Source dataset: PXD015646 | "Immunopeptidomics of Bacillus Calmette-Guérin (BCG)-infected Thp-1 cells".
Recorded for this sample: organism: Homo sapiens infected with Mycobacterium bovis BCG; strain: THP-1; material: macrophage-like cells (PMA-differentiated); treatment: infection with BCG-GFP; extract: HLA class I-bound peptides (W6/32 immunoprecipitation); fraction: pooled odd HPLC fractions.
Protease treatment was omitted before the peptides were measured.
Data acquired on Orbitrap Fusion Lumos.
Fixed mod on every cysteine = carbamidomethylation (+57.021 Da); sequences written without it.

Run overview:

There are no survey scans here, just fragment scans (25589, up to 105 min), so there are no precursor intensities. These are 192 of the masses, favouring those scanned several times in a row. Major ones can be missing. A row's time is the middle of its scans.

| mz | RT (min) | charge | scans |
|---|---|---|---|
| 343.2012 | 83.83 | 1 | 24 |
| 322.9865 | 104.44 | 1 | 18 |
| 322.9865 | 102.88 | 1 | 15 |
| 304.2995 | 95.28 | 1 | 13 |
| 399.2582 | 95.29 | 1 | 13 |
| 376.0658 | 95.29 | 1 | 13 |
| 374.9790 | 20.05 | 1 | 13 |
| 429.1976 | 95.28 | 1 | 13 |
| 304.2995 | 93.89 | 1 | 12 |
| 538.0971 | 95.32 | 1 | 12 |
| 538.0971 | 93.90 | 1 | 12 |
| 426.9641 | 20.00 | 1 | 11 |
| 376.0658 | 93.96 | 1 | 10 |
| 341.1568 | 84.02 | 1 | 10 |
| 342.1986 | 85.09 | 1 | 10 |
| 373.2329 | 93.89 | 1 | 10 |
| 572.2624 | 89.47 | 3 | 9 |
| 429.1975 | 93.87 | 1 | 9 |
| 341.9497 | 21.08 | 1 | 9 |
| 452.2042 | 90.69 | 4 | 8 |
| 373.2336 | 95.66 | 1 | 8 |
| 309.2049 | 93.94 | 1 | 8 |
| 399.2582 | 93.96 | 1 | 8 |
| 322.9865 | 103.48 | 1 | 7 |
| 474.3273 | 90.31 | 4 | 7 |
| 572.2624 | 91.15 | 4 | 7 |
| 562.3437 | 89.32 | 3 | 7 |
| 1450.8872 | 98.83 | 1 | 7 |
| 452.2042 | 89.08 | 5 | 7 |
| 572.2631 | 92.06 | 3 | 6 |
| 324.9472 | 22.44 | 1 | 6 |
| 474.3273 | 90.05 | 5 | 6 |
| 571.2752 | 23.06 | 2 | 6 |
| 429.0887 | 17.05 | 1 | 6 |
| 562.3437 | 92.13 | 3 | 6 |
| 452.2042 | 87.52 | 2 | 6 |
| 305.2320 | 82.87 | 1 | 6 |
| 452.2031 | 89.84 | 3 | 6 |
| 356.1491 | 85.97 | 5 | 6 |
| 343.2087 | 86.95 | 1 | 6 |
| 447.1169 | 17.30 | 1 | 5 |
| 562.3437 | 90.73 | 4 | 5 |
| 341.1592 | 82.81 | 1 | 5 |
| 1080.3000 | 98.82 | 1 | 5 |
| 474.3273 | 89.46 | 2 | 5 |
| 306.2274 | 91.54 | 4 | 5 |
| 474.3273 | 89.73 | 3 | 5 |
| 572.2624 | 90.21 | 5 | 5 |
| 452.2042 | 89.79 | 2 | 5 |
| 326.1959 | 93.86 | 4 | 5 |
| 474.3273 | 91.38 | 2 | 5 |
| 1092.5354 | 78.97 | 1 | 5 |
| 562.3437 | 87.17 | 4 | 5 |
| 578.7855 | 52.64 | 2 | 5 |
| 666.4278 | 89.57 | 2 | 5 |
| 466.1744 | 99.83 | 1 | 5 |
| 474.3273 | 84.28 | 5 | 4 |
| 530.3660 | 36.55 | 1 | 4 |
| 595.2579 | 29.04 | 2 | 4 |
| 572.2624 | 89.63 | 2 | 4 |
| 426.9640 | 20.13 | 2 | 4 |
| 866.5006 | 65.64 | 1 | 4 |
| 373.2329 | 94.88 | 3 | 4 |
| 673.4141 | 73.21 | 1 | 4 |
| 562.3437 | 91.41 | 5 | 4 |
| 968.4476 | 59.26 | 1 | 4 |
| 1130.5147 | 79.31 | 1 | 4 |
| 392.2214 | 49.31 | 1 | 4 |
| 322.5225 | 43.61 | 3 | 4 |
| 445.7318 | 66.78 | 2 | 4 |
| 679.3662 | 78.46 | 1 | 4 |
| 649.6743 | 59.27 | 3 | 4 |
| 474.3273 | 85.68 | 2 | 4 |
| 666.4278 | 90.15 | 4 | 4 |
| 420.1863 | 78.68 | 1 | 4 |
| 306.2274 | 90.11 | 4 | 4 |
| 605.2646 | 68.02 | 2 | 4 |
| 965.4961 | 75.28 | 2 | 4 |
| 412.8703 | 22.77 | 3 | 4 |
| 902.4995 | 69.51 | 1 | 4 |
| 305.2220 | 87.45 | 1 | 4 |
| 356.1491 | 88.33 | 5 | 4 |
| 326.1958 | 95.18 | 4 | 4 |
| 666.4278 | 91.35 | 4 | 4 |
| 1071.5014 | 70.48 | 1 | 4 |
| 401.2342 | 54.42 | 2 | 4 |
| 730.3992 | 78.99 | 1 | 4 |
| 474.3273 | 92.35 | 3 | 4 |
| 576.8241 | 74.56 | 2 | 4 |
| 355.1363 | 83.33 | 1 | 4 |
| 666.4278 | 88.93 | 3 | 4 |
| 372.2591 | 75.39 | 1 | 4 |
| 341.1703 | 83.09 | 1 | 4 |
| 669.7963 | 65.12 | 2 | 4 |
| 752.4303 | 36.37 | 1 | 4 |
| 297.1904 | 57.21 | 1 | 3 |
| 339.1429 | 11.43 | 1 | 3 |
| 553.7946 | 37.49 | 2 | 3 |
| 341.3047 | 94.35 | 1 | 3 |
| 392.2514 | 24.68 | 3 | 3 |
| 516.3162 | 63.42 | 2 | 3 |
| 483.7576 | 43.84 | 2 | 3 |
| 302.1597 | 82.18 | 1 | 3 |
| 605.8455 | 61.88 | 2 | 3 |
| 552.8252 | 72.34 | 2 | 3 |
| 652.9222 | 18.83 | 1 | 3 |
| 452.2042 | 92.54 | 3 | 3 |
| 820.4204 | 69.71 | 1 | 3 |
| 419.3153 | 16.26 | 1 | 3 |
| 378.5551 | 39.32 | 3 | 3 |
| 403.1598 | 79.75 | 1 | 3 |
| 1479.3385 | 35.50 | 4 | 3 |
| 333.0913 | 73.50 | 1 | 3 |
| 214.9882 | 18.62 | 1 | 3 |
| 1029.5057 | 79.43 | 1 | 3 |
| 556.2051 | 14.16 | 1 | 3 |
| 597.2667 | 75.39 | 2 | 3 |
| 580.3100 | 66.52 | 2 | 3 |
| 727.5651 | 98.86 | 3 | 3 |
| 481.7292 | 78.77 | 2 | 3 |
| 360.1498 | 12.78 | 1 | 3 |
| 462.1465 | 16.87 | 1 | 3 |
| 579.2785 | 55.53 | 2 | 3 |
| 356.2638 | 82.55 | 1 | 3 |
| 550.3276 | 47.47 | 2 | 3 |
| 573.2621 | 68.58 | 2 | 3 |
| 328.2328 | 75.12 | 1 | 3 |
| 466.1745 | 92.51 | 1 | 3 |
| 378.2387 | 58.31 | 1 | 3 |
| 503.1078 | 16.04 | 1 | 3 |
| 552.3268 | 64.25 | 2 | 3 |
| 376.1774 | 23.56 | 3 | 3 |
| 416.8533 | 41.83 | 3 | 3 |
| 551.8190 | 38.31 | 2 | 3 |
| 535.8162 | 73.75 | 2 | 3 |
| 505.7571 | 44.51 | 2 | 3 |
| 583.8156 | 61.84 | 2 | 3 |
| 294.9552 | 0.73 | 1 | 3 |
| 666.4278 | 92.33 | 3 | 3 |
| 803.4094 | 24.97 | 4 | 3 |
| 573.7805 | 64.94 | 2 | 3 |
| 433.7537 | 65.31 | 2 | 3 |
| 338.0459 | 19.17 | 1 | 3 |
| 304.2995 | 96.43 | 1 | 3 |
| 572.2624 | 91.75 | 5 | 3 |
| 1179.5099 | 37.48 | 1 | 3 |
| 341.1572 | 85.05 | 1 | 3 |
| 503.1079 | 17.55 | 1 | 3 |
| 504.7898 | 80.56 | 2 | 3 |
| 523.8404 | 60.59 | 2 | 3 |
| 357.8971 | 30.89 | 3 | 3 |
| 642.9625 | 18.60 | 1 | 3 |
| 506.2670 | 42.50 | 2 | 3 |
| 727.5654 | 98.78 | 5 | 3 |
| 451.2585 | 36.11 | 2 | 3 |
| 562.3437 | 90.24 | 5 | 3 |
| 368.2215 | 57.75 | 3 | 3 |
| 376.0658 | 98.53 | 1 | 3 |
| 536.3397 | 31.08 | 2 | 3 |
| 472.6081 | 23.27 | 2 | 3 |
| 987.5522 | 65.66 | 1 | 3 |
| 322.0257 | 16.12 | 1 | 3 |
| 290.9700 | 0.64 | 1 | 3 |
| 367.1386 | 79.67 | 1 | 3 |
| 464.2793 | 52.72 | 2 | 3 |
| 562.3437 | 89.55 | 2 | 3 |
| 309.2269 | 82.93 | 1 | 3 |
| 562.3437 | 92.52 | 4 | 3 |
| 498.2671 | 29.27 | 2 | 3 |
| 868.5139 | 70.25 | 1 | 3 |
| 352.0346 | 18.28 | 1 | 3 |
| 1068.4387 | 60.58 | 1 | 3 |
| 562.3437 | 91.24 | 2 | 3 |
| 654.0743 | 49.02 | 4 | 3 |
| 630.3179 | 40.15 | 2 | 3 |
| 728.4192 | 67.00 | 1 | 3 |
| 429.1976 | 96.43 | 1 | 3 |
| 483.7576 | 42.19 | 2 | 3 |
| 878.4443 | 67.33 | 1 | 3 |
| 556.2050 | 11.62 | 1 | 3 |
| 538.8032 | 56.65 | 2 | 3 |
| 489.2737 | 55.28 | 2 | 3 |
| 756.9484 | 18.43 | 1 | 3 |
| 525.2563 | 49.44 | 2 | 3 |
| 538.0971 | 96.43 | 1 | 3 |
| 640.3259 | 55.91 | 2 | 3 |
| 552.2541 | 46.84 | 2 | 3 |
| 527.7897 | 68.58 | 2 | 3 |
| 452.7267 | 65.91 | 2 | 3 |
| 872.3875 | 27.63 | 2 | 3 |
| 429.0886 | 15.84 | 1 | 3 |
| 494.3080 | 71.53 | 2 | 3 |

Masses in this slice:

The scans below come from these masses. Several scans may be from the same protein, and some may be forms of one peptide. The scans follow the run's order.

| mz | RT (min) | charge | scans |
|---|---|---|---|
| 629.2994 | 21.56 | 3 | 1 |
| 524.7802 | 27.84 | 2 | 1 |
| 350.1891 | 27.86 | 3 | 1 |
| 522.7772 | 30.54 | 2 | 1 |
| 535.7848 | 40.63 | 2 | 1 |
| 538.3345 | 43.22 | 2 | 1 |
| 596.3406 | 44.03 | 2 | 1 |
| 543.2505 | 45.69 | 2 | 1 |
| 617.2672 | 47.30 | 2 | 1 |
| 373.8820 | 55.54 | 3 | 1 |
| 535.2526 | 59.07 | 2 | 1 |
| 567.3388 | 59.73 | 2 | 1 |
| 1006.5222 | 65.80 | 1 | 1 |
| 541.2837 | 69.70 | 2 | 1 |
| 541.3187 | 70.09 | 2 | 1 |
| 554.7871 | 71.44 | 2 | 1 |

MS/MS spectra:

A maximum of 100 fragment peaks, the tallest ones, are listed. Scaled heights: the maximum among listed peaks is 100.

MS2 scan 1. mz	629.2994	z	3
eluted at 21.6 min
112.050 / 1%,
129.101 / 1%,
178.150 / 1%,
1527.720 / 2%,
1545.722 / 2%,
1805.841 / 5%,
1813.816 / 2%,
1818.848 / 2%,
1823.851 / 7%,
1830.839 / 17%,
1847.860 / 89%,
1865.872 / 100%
Assigned peaks: none
Candidates, best first: unknown

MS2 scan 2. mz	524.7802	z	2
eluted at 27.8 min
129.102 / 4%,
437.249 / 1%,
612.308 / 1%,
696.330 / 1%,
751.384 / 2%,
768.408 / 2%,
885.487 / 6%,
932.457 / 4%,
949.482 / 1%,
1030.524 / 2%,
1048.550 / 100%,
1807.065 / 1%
Assigned peaks: 437.249 = y3; 696.330 = y6; 949.482 = y8; 612.308 = b6; 768.408 = b7; 932.457 = y8-NH3; 751.384 = b7-NH3; 1048.550 = p
Candidates, best first:
#1 VPRSGDRVY, probability 90%
From: Ubiquitin carboxyl-terminal hydrolase 13 (USP13, Q92995, Homo sapiens)

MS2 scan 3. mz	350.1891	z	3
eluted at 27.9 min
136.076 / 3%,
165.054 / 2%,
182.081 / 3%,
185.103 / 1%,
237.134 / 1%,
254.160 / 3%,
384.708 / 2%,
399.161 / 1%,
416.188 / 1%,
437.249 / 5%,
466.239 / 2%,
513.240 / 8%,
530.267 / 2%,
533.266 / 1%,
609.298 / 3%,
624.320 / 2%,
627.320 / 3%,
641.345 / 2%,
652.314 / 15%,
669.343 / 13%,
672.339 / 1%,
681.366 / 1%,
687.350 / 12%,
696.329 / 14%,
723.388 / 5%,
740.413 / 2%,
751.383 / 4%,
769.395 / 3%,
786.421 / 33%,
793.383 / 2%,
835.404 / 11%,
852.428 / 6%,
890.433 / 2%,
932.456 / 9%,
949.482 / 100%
Same neutral mass as scan 2, at another charge and at about the same time. The peaks in common include scan 2's y3, y6 and y8.
Assigned peaks: 182.081 = y1; 437.249 = y3; 609.298 = y5; 696.329 = y6; 852.428 = y7; 949.482 = y8; 384.708 = b7²⁺; 835.404 = y7-NH3; 932.456 = y8-NH3; 466.239 = y8-H2O²⁺; 751.383 = b7-NH3; 254.160 = internal-PR; 416.188 = internal-RSGD; 513.240 = internal-PRSGD; 669.343 = internal-PRSGDR; 136.076 = Imm-Y
Candidates, best first:
#1 VPRSGDRVY, probability 99%
From: Ubiquitin carboxyl-terminal hydrolase 13 (USP13, Q92995, Homo sapiens)

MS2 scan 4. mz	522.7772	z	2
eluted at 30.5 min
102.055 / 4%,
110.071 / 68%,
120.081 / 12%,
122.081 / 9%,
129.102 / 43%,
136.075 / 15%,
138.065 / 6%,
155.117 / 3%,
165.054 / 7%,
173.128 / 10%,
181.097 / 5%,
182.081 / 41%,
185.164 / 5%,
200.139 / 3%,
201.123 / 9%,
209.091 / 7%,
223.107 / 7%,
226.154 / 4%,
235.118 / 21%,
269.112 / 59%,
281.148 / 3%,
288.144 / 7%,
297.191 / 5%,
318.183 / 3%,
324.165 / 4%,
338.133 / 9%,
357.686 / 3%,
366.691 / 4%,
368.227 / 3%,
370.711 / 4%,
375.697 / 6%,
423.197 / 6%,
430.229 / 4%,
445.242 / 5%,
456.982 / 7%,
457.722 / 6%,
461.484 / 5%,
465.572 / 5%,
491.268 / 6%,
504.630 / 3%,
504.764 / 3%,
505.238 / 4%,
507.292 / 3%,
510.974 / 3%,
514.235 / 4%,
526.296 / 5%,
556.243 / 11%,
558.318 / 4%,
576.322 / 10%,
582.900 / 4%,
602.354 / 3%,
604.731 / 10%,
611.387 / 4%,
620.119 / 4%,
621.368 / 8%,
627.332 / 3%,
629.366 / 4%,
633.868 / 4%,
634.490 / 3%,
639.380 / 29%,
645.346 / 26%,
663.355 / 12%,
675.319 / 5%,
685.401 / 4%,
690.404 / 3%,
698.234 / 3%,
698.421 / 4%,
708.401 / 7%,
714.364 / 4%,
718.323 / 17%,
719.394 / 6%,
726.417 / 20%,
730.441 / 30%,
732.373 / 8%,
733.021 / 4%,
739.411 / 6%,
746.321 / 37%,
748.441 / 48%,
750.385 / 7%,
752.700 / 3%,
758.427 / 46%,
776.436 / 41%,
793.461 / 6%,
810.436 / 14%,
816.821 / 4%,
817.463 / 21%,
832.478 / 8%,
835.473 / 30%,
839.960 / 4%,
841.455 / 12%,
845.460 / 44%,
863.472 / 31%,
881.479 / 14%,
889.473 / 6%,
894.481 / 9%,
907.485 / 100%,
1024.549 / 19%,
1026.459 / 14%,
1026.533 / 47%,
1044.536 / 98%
Assigned peaks: 182.081 = y1; 269.112 = y2; 810.436 = y8; 907.485 = y9; 235.118 = b2; 576.322 = b6; 663.355 = b7; 776.436 = b8; 863.472 = b9; 889.473 = y9-H2O; 445.242 = y9-H2O²⁺; 288.144 = b3-H2O; 558.318 = b6-H2O; 645.346 = b7-H2O; 758.427 = b8-H2O; 845.460 = b9-H2O; 748.441 = a8; 835.473 = a9; 173.128 = internal-SL-CO; 200.139 = internal-AK; 201.123 = internal-SL; 297.191 = internal-PAK; 368.227 = internal-PAKA; 526.296 = internal-PAKAAS; 110.071 = Imm-H; 136.075 = Imm-Y
Candidates, best first:
#1 HPAKAASLSY, probability 99%
From: Ubiquitin carboxyl-terminal hydrolase 36 (USP36, Q9P275, Homo sapiens)

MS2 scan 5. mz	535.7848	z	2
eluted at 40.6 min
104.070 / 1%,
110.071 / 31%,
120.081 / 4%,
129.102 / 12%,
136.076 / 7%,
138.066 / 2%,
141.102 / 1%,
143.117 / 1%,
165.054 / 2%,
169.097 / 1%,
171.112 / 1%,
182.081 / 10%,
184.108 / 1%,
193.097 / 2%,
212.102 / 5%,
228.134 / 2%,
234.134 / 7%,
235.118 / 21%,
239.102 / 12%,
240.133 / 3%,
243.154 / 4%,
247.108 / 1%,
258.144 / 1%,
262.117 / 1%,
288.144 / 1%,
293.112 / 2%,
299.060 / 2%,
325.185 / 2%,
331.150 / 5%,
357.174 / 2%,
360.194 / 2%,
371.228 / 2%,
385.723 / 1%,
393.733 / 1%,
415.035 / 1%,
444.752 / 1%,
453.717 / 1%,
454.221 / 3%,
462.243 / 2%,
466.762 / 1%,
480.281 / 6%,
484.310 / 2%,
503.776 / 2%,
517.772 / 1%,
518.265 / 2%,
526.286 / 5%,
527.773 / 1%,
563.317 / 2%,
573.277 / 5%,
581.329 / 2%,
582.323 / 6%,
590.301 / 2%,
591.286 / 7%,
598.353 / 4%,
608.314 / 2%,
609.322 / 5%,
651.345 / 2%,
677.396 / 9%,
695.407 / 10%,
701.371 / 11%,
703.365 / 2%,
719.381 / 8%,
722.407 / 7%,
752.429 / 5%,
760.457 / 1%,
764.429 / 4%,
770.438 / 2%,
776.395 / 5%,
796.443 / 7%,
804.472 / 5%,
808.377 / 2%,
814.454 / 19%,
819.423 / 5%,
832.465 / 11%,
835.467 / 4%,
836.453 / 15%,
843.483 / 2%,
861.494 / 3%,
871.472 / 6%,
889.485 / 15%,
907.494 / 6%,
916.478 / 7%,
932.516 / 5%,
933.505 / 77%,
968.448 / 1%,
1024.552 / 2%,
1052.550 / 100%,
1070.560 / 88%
Assigned peaks: 182.081 = y1; 239.102 = y2; 480.281 = y4; 609.322 = y5; 722.407 = y6; 836.453 = y7; 933.505 = y8; 235.118 = b2; 462.243 = b4; 591.286 = b5; 719.381 = b6; 360.194 = b6²⁺; 832.465 = b7; 889.485 = b8; 819.423 = y7-NH3; 916.478 = y8-NH3; 331.150 = b3-H2O; 573.277 = b5-H2O; 701.371 = b6-H2O; 814.454 = b7-H2O; 871.472 = b8-H2O; 804.472 = a7; 861.494 = a8; 1070.560 = p; 143.117 = internal-LG-CO; 171.112 = internal-LG; 184.108 = internal-PN-CO; 212.102 = internal-PN; 228.134 = internal-NL; 240.133 = internal-EK-H2O; 258.144 = internal-EK; 325.185 = internal-PNL; 357.174 = internal-NLE; 371.228 = internal-LEK; 484.310 = internal-LEKL; 582.323 = internal-PNLEK; 695.407 = internal-PNLEKL; 110.071 = Imm-H; 136.076 = Imm-Y
Candidates, best first:
#1 HPNLEKLGY, probability 99%
From: NADH-cytochrome b5 reductase 2 (CYB5R2, Q6BCY4, Homo sapiens)
Further peaks fit a co-eluting peptide: HPAIALREY/2 at m/z 535.29, with 651.345 = y5; 764.429 = y6; 835.467 = y7; 932.516 = y8

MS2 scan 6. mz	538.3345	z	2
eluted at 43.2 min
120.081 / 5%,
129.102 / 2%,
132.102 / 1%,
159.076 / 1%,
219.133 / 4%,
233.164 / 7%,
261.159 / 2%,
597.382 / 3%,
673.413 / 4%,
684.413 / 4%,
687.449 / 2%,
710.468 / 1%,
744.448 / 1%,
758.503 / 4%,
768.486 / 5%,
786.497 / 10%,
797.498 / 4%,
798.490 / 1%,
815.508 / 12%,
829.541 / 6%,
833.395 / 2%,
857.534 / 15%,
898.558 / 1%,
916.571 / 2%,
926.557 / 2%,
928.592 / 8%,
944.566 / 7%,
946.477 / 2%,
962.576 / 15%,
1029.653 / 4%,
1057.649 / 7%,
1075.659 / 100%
Assigned peaks: 132.102 = y1; 219.133 = y2; 687.449 = y6; 815.508 = y7; 928.592 = y8; 261.159 = b2; 673.413 = b5; 786.497 = b6; 857.534 = b7; 944.566 = b8; 797.498 = y7-H2O; 768.486 = b6-H2O; 926.557 = b8-H2O; 233.164 = a2; 758.503 = a6; 829.541 = a7; 916.571 = a8; 1075.659 = p; 120.081 = Imm-F
Candidates, best first:
#1 FLQRKLASL, probability 99%
From: Vacuolar protein sorting-associated protein 18 homolog (VPS18, Q9P253, Homo sapiens)

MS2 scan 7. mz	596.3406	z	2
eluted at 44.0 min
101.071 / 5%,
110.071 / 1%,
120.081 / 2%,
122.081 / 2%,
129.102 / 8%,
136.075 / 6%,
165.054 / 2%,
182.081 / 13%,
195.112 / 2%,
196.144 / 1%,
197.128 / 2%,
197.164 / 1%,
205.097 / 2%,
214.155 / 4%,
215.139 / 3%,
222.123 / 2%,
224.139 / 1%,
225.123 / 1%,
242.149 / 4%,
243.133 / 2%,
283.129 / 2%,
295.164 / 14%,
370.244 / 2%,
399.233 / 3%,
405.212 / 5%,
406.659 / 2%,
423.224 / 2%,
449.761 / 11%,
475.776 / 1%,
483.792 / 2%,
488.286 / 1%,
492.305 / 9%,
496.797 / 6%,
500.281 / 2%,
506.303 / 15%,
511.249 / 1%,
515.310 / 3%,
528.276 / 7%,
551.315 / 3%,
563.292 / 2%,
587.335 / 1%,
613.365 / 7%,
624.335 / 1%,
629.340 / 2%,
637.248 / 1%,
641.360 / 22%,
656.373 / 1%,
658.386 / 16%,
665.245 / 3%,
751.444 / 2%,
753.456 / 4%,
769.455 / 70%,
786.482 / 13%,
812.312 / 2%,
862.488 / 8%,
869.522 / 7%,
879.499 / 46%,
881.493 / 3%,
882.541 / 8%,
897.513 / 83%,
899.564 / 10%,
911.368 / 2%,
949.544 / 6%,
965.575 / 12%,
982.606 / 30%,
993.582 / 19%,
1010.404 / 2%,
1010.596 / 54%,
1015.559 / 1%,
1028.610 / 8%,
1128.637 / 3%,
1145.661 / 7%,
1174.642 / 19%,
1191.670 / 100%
Assigned peaks: 182.081 = y1; 295.164 = y2; 423.224 = y3; 551.315 = y4; 949.544 = y7; 243.133 = b2; 399.233 = b3; 528.276 = b4; 641.360 = b5; 769.455 = b6; 897.513 = b7; 1010.596 = b8; 405.212 = y3-H2O; 225.123 = b2-H2O; 511.249 = b4-NH3; 624.335 = b5-NH3; 751.444 = b6-H2O; 879.499 = b7-H2O; 496.797 = b8-H2O²⁺; 215.139 = a2; 500.281 = a4; 613.365 = a5; 869.522 = a7; 982.606 = a8; 587.335 = p-H2O²⁺; 1191.670 = p; 214.155 = internal-QL-CO; 242.149 = internal-QL; 370.244 = internal-LKQ; 101.071 = Imm-Q; 136.075 = Imm-Y
Candidates, best first:
#1 LERELKQLY, probability 99%
From: Actin-related protein 2 (ACTR2, P61160, Homo sapiens)

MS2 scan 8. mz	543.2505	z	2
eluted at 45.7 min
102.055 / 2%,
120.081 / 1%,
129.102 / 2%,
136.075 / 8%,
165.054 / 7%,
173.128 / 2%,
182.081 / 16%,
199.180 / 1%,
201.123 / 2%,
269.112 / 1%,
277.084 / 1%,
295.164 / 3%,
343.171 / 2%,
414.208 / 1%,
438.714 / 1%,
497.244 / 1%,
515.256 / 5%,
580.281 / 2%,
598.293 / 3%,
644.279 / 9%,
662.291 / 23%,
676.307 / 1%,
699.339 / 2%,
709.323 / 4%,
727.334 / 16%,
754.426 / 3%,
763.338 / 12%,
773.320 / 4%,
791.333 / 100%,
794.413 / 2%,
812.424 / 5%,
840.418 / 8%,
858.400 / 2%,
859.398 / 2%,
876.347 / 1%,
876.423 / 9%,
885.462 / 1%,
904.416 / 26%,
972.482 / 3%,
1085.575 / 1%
Assigned peaks: 182.081 = y1; 295.164 = y2; 343.171 = b3; 414.208 = b4; 515.256 = b5; 662.291 = b6; 791.333 = b7; 904.416 = b8; 497.244 = b5-H2O; 598.293 = b6-CH4SO; 644.279 = b6-H2O; 727.334 = b7-CH4SO; 773.320 = b7-H2O; 840.418 = b8-CH4SO; 763.338 = a7; 876.423 = a8; 277.084 = internal-M[Oxidation]E; 102.055 = Imm-E; 136.075 = Imm-Y
Candidates, best first:
#1 DARATM[Oxidation]ELY, probability 99%
From: Interferon-stimulated gene 20 kDa protein (ISG20, Q96AZ6, Homo sapiens)

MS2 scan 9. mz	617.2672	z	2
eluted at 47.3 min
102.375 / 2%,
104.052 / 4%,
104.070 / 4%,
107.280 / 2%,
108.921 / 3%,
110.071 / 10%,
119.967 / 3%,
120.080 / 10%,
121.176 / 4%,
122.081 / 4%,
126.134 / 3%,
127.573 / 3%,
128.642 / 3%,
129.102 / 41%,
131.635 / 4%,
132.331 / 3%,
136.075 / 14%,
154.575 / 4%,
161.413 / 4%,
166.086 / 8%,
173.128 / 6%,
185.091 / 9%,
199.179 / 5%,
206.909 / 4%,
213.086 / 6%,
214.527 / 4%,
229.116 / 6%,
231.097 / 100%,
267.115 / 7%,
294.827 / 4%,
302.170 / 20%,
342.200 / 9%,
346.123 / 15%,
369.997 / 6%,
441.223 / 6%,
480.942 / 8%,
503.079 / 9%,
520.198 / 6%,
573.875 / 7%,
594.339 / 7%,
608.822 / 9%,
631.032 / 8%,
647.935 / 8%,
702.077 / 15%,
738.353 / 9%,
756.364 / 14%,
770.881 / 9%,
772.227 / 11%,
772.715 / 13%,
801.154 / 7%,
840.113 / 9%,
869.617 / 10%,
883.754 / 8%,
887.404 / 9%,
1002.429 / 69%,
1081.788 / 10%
Assigned peaks: none
Candidates, best first: unassigned

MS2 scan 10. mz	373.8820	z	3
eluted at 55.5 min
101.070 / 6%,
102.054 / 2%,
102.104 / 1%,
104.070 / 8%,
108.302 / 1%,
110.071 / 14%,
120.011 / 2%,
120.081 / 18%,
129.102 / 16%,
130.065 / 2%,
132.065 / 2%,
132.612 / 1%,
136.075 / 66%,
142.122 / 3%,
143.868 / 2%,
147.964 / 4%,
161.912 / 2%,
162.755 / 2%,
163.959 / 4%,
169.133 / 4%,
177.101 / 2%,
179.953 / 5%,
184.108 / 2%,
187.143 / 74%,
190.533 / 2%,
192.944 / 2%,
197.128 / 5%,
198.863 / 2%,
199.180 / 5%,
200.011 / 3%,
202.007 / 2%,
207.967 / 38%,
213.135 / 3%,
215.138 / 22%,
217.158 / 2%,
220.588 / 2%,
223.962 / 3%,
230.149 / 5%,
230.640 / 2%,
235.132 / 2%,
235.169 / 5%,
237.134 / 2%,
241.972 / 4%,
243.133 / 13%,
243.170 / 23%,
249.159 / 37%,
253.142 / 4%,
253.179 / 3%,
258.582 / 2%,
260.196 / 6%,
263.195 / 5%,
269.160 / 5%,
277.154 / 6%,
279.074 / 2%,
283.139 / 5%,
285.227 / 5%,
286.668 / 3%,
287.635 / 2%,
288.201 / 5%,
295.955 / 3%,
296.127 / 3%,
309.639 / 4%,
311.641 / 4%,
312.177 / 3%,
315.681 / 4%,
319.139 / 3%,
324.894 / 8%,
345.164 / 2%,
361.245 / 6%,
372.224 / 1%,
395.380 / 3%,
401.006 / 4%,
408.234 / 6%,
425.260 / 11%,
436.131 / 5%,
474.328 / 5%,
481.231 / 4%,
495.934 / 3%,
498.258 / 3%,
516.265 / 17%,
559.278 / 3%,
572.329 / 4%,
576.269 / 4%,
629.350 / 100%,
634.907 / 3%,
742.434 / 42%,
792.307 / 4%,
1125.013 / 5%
Assigned peaks: 288.201 = y2; 425.260 = y3; 213.135 = y3²⁺; 572.329 = y4; 286.668 = y4²⁺; 629.350 = y5; 742.434 = y6; 215.138 = b2; 408.234 = y3-NH3; 197.128 = b2-H2O; 187.143 = a2; 249.159 = internal-LY-CO; 277.154 = internal-LY; 498.258 = internal-GFHR; 110.071 = Imm-H; 120.081 = Imm-F; 136.075 = Imm-Y
Candidates, best first:
#1 TLYLGFHRL, probability 99%
From: Ubiquitin conjugation factor E4 A (UBE4A, Q14139, Homo sapiens)

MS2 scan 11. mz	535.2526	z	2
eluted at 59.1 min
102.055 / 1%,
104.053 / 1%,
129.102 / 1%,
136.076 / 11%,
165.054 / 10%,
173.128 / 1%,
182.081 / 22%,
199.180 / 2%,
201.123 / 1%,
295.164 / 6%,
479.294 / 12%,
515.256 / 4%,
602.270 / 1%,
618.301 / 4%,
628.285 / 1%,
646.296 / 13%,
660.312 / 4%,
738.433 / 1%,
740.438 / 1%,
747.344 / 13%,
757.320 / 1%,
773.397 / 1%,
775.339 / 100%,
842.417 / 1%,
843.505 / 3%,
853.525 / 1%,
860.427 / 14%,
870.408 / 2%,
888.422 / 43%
Compared with scan 8, this peptide measures about 16.00 Da lighter. Shared peaks include scan 8's b5, y1 and y2. Shifted by that mass: that scan's b6 to 646.296, b7 to 775.339, b8 to 888.422.
Assigned peaks: 182.081 = y1; 295.164 = y2; 515.256 = b5; 646.296 = b6; 775.339 = b7; 888.422 = b8; 628.285 = b6-H2O; 870.408 = b8-H2O; 618.301 = a6; 747.344 = a7; 860.427 = a8; 102.055 = Imm-E; 104.053 = Imm-M; 136.076 = Imm-Y
Candidates, best first:
#1 DARATMELY, probability 98%
From: Interferon-stimulated gene 20 kDa protein (ISG20, Q96AZ6, Homo sapiens)

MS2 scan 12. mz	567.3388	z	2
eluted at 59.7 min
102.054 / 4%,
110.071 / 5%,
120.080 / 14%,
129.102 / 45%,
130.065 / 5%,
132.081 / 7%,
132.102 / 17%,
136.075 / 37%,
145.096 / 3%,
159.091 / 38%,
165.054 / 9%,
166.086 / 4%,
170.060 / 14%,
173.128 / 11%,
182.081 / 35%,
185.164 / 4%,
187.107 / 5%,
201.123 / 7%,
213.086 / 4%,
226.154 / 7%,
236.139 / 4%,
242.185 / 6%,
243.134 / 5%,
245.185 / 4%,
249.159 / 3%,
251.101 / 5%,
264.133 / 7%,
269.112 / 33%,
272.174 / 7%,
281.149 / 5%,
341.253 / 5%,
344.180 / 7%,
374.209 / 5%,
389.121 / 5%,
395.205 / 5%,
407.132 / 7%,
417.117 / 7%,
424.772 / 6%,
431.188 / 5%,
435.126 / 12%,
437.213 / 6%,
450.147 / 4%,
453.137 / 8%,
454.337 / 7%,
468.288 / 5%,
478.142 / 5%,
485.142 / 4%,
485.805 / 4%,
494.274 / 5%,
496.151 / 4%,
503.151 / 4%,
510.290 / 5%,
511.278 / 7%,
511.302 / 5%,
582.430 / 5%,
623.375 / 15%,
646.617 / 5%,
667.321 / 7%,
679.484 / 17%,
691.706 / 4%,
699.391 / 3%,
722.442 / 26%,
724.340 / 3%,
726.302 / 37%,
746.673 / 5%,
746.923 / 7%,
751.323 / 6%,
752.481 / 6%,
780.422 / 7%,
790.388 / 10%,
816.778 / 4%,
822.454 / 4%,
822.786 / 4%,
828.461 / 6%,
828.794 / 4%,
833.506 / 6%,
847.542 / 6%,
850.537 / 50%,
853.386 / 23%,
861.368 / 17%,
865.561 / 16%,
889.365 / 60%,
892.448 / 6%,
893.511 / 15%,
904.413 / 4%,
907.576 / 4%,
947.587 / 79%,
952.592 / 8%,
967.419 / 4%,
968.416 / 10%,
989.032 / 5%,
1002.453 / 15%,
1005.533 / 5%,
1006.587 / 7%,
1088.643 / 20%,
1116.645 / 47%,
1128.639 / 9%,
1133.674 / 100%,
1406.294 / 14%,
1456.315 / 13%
Assigned peaks: 182.081 = y1; 269.112 = y2; 510.290 = y4; 623.375 = y5; 722.442 = y6; 850.537 = y7; 947.587 = y8; 511.302 = b4; 752.481 = b6; 865.561 = b7; 952.592 = b8; 251.101 = y2-H2O; 833.506 = y7-NH3; 395.205 = b3-NH3; 494.274 = b4-NH3; 424.772 = b7-NH3²⁺; 468.288 = b8-NH3²⁺; 1133.674 = p; 341.253 = internal-KVL; 454.337 = internal-VLKI; 679.484 = internal-PKVLKI; 136.075 = Imm-Y; 159.091 = Imm-W
Candidates, best first:
#1 WPKVLKISY, probability 99%
From: Band 4.1-like protein 3 (EPB41L3, Q9Y2J2, Homo sapiens) (or a close relative)

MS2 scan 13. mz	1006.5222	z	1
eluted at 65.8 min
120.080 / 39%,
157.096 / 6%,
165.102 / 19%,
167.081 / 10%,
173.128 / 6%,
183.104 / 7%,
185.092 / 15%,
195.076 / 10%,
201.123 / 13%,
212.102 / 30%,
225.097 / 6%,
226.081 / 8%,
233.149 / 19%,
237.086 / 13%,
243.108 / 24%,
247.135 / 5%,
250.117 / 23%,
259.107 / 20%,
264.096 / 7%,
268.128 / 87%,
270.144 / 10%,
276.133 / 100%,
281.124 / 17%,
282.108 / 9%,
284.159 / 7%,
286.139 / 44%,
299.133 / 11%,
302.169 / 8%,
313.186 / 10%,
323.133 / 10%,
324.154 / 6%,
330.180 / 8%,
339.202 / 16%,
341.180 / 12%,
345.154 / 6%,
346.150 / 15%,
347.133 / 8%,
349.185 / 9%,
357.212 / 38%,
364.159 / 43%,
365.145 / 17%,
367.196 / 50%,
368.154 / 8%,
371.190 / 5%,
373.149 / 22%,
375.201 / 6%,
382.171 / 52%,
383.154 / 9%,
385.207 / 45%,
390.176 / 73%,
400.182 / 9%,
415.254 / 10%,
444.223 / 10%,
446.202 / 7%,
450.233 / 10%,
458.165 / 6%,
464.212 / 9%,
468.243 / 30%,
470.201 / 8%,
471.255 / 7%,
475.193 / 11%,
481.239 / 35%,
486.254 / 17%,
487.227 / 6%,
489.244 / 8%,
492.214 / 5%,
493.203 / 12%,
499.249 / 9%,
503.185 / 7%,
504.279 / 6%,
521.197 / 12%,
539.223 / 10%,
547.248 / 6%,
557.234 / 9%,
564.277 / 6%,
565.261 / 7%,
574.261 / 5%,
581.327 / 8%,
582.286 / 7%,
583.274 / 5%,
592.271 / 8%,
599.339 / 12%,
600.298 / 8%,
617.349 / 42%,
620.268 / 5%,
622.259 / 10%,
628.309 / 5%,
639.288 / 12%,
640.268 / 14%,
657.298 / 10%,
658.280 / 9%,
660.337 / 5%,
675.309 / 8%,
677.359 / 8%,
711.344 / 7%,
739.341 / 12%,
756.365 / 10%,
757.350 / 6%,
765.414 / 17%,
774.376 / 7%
Assigned peaks: 233.149 = y2; 617.349 = y6; 276.133 = b2; 390.176 = b3; 487.227 = b4; 574.261 = b5; 675.309 = b6; 774.376 = b7; 415.254 = y4-H2O; 599.339 = y6-H2O; 470.201 = b4-NH3; 557.234 = b5-NH3; 657.298 = b6-H2O; 658.280 = b6-NH3; 756.365 = b7-H2O; 757.350 = b7-NH3; 268.128 = internal-PST-H2O; 281.124 = internal-NPS-H2O; 284.159 = internal-TVT-H2O; 286.139 = internal-PST; 299.133 = internal-NPS; 302.169 = internal-TVT; 385.207 = internal-PSTV; 400.182 = internal-NPST; 486.254 = internal-PSTVT; 120.080 = Imm-F
Candidates, best first:
#1 FQNPSTVTL, probability 99%
From: Kinesin-like protein KIF18A (KIF18A, Q8NI77, Homo sapiens)

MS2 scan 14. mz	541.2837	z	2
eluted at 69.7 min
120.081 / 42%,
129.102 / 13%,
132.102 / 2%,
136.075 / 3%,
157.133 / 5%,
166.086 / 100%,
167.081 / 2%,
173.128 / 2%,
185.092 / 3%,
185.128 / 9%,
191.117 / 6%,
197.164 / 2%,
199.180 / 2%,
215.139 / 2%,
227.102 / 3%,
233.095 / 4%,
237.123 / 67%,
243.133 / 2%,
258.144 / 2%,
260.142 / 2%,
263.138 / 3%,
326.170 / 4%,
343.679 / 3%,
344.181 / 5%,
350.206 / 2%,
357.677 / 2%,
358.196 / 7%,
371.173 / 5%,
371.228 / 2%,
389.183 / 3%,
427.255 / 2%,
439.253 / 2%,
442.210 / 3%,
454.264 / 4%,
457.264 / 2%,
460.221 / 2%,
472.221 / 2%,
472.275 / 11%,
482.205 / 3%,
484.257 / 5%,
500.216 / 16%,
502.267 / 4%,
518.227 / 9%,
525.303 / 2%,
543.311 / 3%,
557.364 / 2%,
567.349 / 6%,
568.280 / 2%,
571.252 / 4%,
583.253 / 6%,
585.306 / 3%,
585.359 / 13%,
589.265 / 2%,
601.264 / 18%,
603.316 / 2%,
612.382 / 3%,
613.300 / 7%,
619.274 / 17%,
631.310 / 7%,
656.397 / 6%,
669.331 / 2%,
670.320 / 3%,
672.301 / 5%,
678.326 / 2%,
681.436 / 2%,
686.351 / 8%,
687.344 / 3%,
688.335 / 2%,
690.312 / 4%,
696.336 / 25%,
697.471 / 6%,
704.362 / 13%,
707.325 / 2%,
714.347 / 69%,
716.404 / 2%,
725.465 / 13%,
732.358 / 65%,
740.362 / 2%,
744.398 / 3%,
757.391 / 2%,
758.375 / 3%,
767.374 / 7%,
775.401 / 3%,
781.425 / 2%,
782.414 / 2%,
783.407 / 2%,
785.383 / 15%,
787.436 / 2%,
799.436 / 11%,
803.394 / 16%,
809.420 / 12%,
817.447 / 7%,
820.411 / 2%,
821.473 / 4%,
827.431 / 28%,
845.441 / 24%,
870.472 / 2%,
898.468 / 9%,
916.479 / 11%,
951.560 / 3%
Assigned peaks: 166.086 = y1; 237.123 = y2; 350.206 = y3; 821.473 = y7; 389.183 = b3; 518.227 = b4; 619.274 = b5; 732.358 = b6; 845.441 = b7; 916.479 = b8; 371.173 = b3-H2O; 500.216 = b4-H2O; 601.264 = b5-H2O; 714.347 = b6-H2O; 357.677 = b6-H2O²⁺; 827.431 = b7-H2O; 898.468 = b8-H2O; 233.095 = a2; 704.362 = a6; 817.447 = a7; 157.133 = internal-IA-CO; 185.128 = internal-IA; 215.139 = internal-TI; 258.144 = internal-KE; 260.142 = internal-MK; 326.170 = internal-ETI-H2O; 344.181 = internal-ETI; 457.264 = internal-ETII; 472.275 = internal-KETI; 120.081 = Imm-F
Candidates, best first:
#1 EMKETIIAF, probability 99%
From: Eukaryotic translation initiation factor 3 subunit B (EIF3B, P55884, Homo sapiens)

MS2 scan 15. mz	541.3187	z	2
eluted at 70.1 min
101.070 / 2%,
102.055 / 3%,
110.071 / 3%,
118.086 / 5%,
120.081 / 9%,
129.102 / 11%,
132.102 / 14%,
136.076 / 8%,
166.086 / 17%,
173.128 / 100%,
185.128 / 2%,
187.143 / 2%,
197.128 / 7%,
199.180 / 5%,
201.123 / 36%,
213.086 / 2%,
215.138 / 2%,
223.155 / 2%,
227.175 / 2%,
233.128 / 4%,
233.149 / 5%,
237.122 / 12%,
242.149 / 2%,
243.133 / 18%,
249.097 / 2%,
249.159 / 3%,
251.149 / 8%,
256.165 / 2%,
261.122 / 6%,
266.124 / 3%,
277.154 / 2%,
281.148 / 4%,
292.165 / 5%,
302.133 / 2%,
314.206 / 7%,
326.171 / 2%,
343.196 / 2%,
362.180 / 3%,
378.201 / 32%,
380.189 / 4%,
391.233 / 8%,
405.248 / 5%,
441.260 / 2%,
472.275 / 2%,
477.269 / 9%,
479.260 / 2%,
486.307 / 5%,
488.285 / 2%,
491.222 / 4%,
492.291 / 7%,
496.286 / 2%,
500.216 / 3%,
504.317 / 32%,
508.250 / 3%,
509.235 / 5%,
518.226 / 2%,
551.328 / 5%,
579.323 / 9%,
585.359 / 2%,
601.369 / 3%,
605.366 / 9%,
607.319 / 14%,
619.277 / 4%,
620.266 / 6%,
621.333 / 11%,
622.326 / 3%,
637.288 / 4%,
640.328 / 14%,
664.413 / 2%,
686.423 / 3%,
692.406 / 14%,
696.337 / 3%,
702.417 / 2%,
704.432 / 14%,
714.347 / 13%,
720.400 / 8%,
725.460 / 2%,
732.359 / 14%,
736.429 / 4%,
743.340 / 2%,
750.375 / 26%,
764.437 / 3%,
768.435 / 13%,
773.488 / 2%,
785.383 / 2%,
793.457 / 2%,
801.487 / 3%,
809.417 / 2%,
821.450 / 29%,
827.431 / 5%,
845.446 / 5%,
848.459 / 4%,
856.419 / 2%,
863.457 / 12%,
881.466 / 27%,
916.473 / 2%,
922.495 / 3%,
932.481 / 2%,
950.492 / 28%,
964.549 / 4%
Assigned peaks: 118.086 = y1; 281.148 = y2; 378.201 = y3; 768.435 = y6; 441.260 = y7²⁺; 201.123 = b2; 314.206 = b3; 477.269 = b4; 605.366 = b5; 704.432 = b6; 801.487 = b7; 964.549 = b8; 686.423 = b6-H2O; 173.128 = a2; 773.488 = a7; 391.233 = internal-YKV; 405.248 = internal-LYK; 488.285 = internal-YKVP; 504.317 = internal-LYKV; 136.076 = Imm-Y
Candidates, best first:
#1 SLLYKVPYV, probability 99%
From: Amyloid beta precursor like protein 2 (APLP2, Q06481, Homo sapiens)
Further peaks fit a co-eluting peptide: EMKETIIAF/2 at m/z 541.28, with 166.086 = y1; 237.122 = y2; 518.226 = b4; 619.277 = b5; 732.359 = b6; 845.446 = b7; 916.473 = b8

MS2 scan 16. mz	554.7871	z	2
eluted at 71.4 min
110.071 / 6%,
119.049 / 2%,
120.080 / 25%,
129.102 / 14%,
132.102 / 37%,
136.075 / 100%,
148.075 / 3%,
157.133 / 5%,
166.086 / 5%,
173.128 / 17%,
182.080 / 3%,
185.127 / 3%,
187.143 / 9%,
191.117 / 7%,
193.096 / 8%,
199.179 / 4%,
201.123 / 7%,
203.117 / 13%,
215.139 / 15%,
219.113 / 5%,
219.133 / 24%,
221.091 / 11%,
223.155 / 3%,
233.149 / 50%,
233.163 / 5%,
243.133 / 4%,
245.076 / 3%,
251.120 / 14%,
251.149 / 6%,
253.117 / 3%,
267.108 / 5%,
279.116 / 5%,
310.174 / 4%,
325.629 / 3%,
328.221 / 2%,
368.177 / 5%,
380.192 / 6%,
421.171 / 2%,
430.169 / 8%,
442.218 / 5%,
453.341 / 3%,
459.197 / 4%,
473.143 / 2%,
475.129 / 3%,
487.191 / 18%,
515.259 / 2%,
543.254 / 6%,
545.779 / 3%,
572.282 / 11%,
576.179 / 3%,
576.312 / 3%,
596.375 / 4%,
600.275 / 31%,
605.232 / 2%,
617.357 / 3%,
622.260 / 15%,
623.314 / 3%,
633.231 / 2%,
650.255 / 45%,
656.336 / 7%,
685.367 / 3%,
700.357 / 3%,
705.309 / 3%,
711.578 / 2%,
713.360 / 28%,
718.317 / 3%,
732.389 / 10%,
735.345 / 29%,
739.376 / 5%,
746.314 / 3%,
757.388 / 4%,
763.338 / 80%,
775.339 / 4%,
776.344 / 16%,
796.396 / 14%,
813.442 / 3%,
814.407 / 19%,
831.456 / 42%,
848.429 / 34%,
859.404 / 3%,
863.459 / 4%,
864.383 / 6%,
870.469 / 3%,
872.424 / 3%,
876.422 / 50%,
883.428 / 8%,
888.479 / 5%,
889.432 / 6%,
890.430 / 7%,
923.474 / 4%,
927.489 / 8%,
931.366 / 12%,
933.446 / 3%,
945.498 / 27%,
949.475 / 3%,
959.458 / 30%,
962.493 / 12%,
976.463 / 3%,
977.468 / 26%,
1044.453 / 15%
Assigned peaks: 132.102 = y1; 233.149 = y2; 596.375 = y5; 888.479 = y7; 945.498 = y8; 221.091 = b2; 650.255 = b5; 325.629 = b5²⁺; 763.338 = b6; 876.422 = b7; 977.468 = b8; 215.139 = y2-H2O; 328.221 = y3-H2O; 870.469 = y7-H2O; 927.489 = y8-H2O; 959.458 = b8-H2O; 193.096 = a2; 622.260 = a5; 735.345 = a6; 848.429 = a7; 949.475 = a8; 545.779 = p-H2O²⁺; 223.155 = internal-HI-CO; 251.149 = internal-HI; 267.108 = internal-EH; 380.192 = internal-EHI; 430.169 = internal-YEH; 487.191 = internal-GYEH; 543.254 = internal-YEHI; 110.071 = Imm-H; 136.075 = Imm-Y
Candidates, best first:
#1 YGYEHILTL, probability 99%
From: Vacuolar protein sorting-associated protein 33A (VPS33A, Q96AX1, Homo sapiens)

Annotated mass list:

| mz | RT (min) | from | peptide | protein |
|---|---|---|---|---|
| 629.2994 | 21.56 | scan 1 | unknown | - |
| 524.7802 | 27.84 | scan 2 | VPRSGDRVY | USP13 |
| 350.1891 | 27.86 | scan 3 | VPRSGDRVY | USP13 |
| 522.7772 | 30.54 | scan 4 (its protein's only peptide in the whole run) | HPAKAASLSY | USP36 (rests on one peptide) |
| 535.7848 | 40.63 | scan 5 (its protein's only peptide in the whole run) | HPNLEKLGY | CYB5R2 (rests on one peptide) |
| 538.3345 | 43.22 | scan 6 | FLQRKLASL | VPS18 |
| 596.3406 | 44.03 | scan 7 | LERELKQLY | ACTR2 |
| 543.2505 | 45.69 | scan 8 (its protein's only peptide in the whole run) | DARATM[Oxidation]ELY | ISG20 (rests on one peptide) |
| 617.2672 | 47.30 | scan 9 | unknown | - |
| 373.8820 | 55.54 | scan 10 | TLYLGFHRL | UBE4A |
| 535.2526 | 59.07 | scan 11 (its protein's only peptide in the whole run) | DARATMELY | ISG20 (rests on one peptide) |
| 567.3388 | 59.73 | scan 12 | WPKVLKISY | EPB41L3 (or a close relative) |
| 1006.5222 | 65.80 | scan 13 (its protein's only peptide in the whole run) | FQNPSTVTL | KIF18A (rests on one peptide) |
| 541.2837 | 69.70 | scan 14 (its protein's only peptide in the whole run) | EMKETIIAF | EIF3B (rests on one peptide) |
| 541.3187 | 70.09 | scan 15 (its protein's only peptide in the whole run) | SLLYKVPYV | APLP2 (rests on one peptide) |
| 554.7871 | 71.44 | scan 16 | YGYEHILTL | VPS33A |